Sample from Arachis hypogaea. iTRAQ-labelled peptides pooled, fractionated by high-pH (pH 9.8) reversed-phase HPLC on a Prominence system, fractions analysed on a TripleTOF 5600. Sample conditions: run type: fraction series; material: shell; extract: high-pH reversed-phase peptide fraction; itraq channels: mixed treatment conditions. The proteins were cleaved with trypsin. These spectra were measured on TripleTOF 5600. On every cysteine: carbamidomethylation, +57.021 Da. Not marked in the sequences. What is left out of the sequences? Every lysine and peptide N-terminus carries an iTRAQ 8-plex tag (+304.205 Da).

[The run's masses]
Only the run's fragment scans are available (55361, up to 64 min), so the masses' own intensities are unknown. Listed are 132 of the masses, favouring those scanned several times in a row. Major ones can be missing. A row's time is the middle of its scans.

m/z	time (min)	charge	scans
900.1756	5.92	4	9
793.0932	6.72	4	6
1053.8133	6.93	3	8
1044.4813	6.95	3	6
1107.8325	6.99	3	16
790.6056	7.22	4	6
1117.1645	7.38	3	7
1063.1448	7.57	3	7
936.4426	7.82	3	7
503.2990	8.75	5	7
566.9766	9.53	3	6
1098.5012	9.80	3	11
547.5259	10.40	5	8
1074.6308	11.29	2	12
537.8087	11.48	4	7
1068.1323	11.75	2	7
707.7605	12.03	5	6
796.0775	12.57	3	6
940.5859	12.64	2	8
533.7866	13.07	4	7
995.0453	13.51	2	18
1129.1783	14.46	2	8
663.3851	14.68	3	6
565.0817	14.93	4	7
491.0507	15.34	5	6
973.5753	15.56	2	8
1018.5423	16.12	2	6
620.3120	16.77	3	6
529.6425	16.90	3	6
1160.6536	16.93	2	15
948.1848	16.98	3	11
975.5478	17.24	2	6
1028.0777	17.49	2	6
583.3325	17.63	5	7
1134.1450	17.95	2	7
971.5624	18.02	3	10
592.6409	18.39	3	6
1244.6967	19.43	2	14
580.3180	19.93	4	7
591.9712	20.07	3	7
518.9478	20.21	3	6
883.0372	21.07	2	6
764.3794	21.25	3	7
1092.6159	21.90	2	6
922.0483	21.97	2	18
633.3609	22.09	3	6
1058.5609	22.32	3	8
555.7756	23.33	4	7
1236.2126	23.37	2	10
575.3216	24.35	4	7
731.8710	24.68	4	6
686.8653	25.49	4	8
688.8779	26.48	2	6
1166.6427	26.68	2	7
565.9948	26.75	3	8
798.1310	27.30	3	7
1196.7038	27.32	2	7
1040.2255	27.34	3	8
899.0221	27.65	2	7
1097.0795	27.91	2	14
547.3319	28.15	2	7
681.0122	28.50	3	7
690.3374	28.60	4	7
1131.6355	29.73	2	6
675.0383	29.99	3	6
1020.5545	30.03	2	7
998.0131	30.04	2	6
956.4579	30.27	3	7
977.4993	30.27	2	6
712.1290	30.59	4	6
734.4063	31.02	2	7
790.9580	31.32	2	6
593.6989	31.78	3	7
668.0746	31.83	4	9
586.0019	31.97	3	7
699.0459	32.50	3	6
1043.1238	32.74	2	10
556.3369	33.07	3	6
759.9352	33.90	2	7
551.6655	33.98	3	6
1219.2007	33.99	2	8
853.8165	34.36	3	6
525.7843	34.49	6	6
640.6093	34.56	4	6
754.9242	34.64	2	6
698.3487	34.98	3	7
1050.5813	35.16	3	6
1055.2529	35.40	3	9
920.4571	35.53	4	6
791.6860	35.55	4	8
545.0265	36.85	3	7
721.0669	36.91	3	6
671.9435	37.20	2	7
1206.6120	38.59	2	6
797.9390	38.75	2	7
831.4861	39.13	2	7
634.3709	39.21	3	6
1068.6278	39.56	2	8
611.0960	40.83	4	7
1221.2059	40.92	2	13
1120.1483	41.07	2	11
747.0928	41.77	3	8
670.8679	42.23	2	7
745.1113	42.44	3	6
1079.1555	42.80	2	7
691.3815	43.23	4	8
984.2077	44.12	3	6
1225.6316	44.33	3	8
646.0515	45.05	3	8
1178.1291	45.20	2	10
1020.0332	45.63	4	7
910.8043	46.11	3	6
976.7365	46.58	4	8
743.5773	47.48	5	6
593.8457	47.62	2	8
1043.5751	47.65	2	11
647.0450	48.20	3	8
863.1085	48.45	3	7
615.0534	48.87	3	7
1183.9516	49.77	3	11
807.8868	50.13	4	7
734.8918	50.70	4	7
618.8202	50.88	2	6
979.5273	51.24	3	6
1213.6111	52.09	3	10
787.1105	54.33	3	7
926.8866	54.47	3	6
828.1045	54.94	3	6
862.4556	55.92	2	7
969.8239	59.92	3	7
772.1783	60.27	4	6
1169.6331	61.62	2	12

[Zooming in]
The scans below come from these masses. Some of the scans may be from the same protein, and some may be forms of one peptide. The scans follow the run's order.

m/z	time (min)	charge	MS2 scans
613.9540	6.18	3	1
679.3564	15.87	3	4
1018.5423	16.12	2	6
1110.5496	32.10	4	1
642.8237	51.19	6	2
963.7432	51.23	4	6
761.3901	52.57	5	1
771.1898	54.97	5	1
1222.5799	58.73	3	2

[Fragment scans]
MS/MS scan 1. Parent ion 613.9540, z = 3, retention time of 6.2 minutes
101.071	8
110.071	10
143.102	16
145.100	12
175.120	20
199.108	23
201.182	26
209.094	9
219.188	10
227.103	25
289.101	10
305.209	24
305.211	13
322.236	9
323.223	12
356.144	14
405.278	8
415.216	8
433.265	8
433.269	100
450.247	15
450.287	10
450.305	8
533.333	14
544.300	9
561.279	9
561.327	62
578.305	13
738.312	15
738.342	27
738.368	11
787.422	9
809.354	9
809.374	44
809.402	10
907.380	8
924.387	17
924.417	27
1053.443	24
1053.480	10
Explained peaks:
y1 +R 175.120
y3 +FQ 450.247
y4 +Q 578.305
y5 +C 738.342
y6 +A 809.374
y7 +N[+0.9840] 924.387
y8 +E 1053.443
b1 +Q 433.269
b2 +Q 561.327
b4 +PE 787.422
y4-NH3 561.279
y7-NH3 907.380
b2-NH3 544.300
a1 405.278
a2 533.333
int. PE-CO 199.108
int. PE-H2O 209.094
int. PE 227.103
int. PEE 356.144
Imm-Q 101.071
intact tag 305.211
Proposed sequence: QQPEEN[+0.9840]ACQFQR (confidence 0.99)

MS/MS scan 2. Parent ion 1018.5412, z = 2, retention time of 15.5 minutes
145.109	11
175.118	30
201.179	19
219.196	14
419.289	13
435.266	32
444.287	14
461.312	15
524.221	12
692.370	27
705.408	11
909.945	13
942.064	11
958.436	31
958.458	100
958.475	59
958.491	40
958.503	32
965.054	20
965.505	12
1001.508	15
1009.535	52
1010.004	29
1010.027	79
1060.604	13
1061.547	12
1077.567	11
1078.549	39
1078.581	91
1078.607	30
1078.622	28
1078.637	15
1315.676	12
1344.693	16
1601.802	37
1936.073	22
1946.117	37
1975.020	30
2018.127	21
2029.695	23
Explained peaks:
y1 +R 175.118
y3 +FL 435.266
y5 +QE 692.370
y7 +HE 958.475
b1 +R 461.312
b7 1078.607
b9 +HE 1344.693
b11 +QE 1601.802
b3-NH3 705.408
prec-H2O++ 1009.535
prec-NH3++ 1010.027
Proposed sequence: RFNLAGN[+0.9840]HEQEFLR (confidence 0.60); else something unlisted (confidence 0.40)

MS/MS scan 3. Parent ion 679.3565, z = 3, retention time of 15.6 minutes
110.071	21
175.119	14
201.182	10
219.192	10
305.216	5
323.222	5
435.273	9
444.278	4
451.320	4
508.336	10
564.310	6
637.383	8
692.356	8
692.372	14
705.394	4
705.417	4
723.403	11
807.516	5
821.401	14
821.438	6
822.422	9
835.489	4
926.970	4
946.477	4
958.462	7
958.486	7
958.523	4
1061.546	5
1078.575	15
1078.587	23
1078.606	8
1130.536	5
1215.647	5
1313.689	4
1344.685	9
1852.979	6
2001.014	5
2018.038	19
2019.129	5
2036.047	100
Explained peaks:
y1 +R 175.119
y3 +FL 435.273
y4 +E 564.310
y5 +Q 692.372
y6 +E 821.401
y7 +H 958.462
b3 +RFN[+0.9840] 723.403
b7 1078.587
b8 +H 1215.647
b9 +E 1344.685
b3-H2O 705.394
b7-NH3 1061.546
prec 2036.047
Imm-H 110.071
Proposed sequence: RFN[+0.9840]LAGNHEQEFLR (confidence 0.50); else RFNLAGN[+0.9840]HEQEFLR (confidence 0.45)

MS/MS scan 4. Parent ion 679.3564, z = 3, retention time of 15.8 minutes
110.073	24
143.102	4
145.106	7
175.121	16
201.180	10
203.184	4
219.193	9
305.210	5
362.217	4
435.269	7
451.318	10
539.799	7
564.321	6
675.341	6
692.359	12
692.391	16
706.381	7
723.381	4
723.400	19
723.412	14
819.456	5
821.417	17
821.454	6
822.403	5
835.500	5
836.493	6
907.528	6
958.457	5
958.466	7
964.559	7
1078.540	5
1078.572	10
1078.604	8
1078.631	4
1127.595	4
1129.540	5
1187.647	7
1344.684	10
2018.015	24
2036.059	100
Explained peaks:
y1 +R 175.121
y3 +FL 435.269
y4 +E 564.321
y5 +Q 692.359
y6 +E 821.417
y7 +H 958.466
y9 +GN 1129.540
b3 +RFN[+0.9840] 723.412
b4 +L 836.493
b5 +A 907.528
b6 +G 964.559
b7 +N 1078.604
b7++ 539.799
b9 +HE 1344.684
y5-NH3 675.341
b3-NH3 706.381
b4-NH3 819.456
prec 2036.059
Imm-H 110.073
intact tag 305.210
Proposed sequence: RFN[+0.9840]LAGNHEQEFLR (confidence 0.90)

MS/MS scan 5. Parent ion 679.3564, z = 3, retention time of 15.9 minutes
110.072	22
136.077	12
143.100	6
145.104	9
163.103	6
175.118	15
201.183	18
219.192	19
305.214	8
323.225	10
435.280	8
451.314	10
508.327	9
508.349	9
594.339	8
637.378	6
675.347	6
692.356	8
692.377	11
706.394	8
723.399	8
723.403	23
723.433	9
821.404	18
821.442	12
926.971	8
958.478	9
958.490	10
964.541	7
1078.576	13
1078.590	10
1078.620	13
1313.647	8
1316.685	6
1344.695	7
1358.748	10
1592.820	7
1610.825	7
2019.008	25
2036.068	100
The same precursor as scan 4 and at about the same time. Shared peaks include that scan's b3, b6, b7, b9, y1, y3, y6 and y7.
Explained peaks:
y1 +R 175.118
y3 +FL 435.280
y5 +QE 692.377
y6 +E 821.404
y7 +H 958.478
y11 1313.647
b3 +RFN[+0.9840] 723.403
b6 +LAG 964.541
b7 +N 1078.590
b9 +HE 1344.695
y5-NH3 675.347
b3-NH3 706.394
Imm-H 110.072
intact tag 305.214
Proposed sequence: RFN[+0.9840]LAGNHEQEFLR (confidence 0.95)

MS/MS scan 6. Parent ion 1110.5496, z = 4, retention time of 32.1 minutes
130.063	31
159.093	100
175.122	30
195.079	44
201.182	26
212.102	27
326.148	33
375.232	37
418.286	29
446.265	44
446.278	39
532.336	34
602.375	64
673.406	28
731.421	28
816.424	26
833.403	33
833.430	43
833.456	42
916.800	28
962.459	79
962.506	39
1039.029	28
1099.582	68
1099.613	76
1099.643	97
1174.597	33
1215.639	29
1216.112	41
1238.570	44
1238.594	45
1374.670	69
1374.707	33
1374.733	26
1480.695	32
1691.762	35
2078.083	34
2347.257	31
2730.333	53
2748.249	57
Explained peaks:
y1 +R 175.122
y3 +LS 375.232
y4 +A 446.278
y7 +AGV 673.406
y8 +C 833.430
y9 +E 962.459
y11 +EF 1238.594
y13 +NQ 1480.695
y15 +PN 1691.762
b2 +LN 532.336
b4 +AQ 731.421
b7 +RPD 1099.613
b21++ 1374.670
b21+++ 916.800
b15-H2O++ 962.506
b19-H2O++ 1215.639
b19-NH3++ 1216.112
b21-H2O 2730.333
int. NP 212.102
int. NPN 326.148
Imm-W 159.093
Proposed sequence: LNAQRPDNRIESEGGYIETWNPNNQEFECAGVALSR (confidence 0.45); else LNAQRPDNRLESEGGYIETWNPNNQEFECAGVALSR (confidence 0.45)

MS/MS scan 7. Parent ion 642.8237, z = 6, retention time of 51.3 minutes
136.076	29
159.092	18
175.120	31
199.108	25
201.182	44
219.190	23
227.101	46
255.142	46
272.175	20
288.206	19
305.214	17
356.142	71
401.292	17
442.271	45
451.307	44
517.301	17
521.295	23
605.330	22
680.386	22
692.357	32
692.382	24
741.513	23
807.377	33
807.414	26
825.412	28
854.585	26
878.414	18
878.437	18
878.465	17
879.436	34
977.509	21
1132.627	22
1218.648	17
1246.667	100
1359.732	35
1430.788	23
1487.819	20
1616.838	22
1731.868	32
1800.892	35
Explained peaks:
y1 +R 175.120
y2 +P 272.175
y4 +GL 442.271
y5 +Y 605.330
y6 +S 692.382
y7 +N[+0.9840] 807.414
y8 +A 878.437
y9 +V 977.509
b2 +TD 521.295
b8 1132.627
b9 +N 1246.667
b10 +L 1359.732
b10++ 680.386
b11 +A 1430.788
b12 +G 1487.819
b13 +E 1616.838
b14 +N[+0.9840] 1731.868
y2-NH3 255.142
b15-H2O 1800.892
int. PE-CO 199.108
int. PE 227.101
Imm-Y 136.076
intact tag 305.214
Proposed sequence: TDSRPSIANLAGEN[+0.9840]SFIDNLPEEVVAN[+0.9840]SYGLPR (confidence 0.35); else TDSRPSIANLAGENSFIDNLPEEVVAN[+0.9840]SYGLPR via the M+1 peak (confidence 0.30); else TDSRPSIANLAGENSFIDN[+0.9840]LPEEVVAN[+0.9840]SYGLPR (confidence 0.25)

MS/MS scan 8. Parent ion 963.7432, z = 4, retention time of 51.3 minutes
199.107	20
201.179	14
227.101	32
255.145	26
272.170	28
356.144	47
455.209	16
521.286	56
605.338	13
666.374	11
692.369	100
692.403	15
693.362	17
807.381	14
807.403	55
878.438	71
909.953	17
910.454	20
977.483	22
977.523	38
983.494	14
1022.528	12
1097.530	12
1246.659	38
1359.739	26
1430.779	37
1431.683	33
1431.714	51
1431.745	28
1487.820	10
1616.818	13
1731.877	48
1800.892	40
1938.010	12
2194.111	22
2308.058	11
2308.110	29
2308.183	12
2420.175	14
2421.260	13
Explained peaks:
y2 +PR 272.170
y5 +YGL 605.338
y6 +S 692.369
y7 +N[+0.9840] 807.403
y8 +A 878.438
y9 +V 977.523
y13 1431.714
b2 +TD 521.286
b9 1246.659
b10 +L 1359.739
b11 +A 1430.779
b12 +G 1487.820
b14 +EN[+0.9840] 1731.877
b15++ +S 909.953
b16++ +F 983.494
b18 +ID 2194.111
b18++ 1097.530
b19 +N 2308.110
b20 +L 2421.260
y2-NH3 255.145
b15-H2O 1800.892
int. PE-CO 199.107
int. PE 227.101
int. PEE 356.144
int. PEEV 455.209
b15++ 13C 910.454
Proposed sequence: TDSRPSIANLAGEN[+0.9840]SFIDNLPEEVVAN[+0.9840]SYGLPR (confidence 0.95)

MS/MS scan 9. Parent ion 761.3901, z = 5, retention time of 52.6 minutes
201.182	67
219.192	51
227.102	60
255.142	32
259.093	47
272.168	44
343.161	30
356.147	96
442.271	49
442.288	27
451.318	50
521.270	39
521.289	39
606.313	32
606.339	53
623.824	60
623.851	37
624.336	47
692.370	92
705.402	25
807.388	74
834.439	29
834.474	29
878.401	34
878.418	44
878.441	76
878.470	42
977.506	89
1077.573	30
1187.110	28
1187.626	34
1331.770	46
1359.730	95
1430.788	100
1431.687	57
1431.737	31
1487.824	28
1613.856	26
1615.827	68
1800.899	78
Explained peaks:
y2 +PR 272.168
y4 +GL 442.271
y6 +SY 692.370
y7 +N[+0.9840] 807.388
y8 +A 878.441
y9 +V 977.506
y13 1431.687
b2 +TD 521.289
b9++ 623.851
b10 +L 1359.730
b11 +A 1430.788
b12 +G 1487.824
y2-NH3 255.142
y11-H2O 1187.626
b15-NH3 1800.899
int. PE 227.102
int. EE 259.093
int. IDN 343.161
int. PEE 356.147
Proposed sequence: TDSRPSIANLAGENSVIDNLPEEVVAN[+0.9840]SYGLPR (confidence 0.90)

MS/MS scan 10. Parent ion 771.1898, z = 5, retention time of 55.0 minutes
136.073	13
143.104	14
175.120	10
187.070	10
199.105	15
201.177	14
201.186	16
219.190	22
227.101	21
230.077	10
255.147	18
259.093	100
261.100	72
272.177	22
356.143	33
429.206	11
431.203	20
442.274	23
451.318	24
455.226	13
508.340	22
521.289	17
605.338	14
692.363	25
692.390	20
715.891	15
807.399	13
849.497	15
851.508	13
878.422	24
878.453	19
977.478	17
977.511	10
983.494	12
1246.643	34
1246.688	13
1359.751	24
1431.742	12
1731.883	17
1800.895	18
The same neutral mass as scan 8, in a different charge state, but 4 min later. Recurring here: scan 8's b14, b16++, y2, y5, y6, y7, y8 and y9.
Explained peaks:
y1 +R 175.120
y2 +P 272.177
y4 +GL 442.274
y5 +Y 605.338
y6 +S 692.363
y7 +N[+0.9840] 807.399
y8 +A 878.422
y9 +V 977.511
b2 +TD 521.289
b9 1246.688
b10 +L 1359.751
b11++ +A 715.891
b14 +GEN[+0.9840] 1731.883
b16++ +SF 983.494
y2-NH3 255.147
y8-NH3++ 431.203
b15-H2O 1800.895
int. PEE 356.143
Imm-Y 136.073
Proposed sequence: TDSRPSIANLAGEN[+0.9840]SFIDNLPEEVVAN[+0.9840]SYGLPR (confidence 0.75); else TDSRPSIANLAGENSFIDNLPEEVVAN[+0.9840]SYGLPR via the M+1 peak (confidence 0.05); else something unlisted (confidence 0.20)

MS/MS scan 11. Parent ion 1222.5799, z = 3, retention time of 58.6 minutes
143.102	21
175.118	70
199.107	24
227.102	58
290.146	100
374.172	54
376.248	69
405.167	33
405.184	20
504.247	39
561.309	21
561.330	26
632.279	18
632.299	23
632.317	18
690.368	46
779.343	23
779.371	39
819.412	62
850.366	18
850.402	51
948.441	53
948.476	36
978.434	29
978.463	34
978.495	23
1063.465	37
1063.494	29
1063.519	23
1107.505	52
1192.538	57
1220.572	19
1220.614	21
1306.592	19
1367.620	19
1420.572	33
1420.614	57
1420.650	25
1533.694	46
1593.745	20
Explained peaks:
y1 +R 175.118
y2 +D 290.146
y3 +D 405.167
y4 +V 504.247
y5 +Q 632.299
y6 +F 779.371
y7 +A 850.402
y8 +Q 978.463
y9 +E 1107.505
y10 +L 1220.572
y13 +PEF 1593.745
b1 +A 376.248
b3 +GQ 561.330
b4 +E 690.368
b5 +E 819.412
b6 +E 948.441
b7 +D 1063.494
b8 +E 1192.538
b10 +GG 1306.592
b11 +N 1420.614
b12 +I 1533.694
int. TP 199.107
int. PE 227.102
int. PEF 374.172
Proposed sequence: AGQEEEDEGGNIFSGFTPEFLEQAFQVDDR (confidence 0.99)

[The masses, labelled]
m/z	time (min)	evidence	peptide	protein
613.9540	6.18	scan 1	QQPEEN[+0.9840]ACQFQR	Cupin type-1 domain-containing protein (A0A445CPR7)
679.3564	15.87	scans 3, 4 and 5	RFN[+0.9840]LAGNHEQEFLR	Cupin type-1 domain-containing protein (A0A445CPR7)
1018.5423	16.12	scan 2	RFNLAGN[+0.9840]HEQEFLR (uncertain)	Cupin type-1 domain-containing protein (A0A445CPR7), if the peptide is right
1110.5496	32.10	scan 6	LNAQRPDNRIESEGGYIETWNPNNQEFECAGVALSR (I or L uncertain)	Cupin type-1 domain-containing protein (A0A445CPR7)
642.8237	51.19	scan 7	TDSRPSIANLAGEN[+0.9840]SFIDNLPEEVVAN[+0.9840]SYGLPR (modification uncertain)	a variant or close relative of Cupin type-1 domain-containing protein (A0A445CPR7)
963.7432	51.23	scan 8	TDSRPSIANLAGEN[+0.9840]SFIDNLPEEVVAN[+0.9840]SYGLPR	a variant or close relative of Cupin type-1 domain-containing protein (A0A445CPR7)
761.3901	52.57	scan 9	TDSRPSIANLAGENSVIDNLPEEVVAN[+0.9840]SYGLPR	a variant or close relative of Cupin type-1 domain-containing protein (A0A445CPR7)
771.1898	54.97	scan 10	TDSRPSIANLAGEN[+0.9840]SFIDNLPEEVVAN[+0.9840]SYGLPR (uncertain)	a variant or close relative of Cupin type-1 domain-containing protein (A0A445CPR7), if the peptide is right
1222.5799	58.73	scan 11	AGQEEEDEGGNIFSGFTPEFLEQAFQVDDR	a variant or close relative of Cupin type-1 domain-containing protein (A0A445CPR7)

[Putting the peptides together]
- Scans 1, 3, 4, 5, 6, 7, 8, 9 and 11: 6 peptides of Cupin type-1 domain-containing protein (Ahy_A06g027766, A0A445CPR7) or of its close relatives. Scans 2 and 10 may belong here too.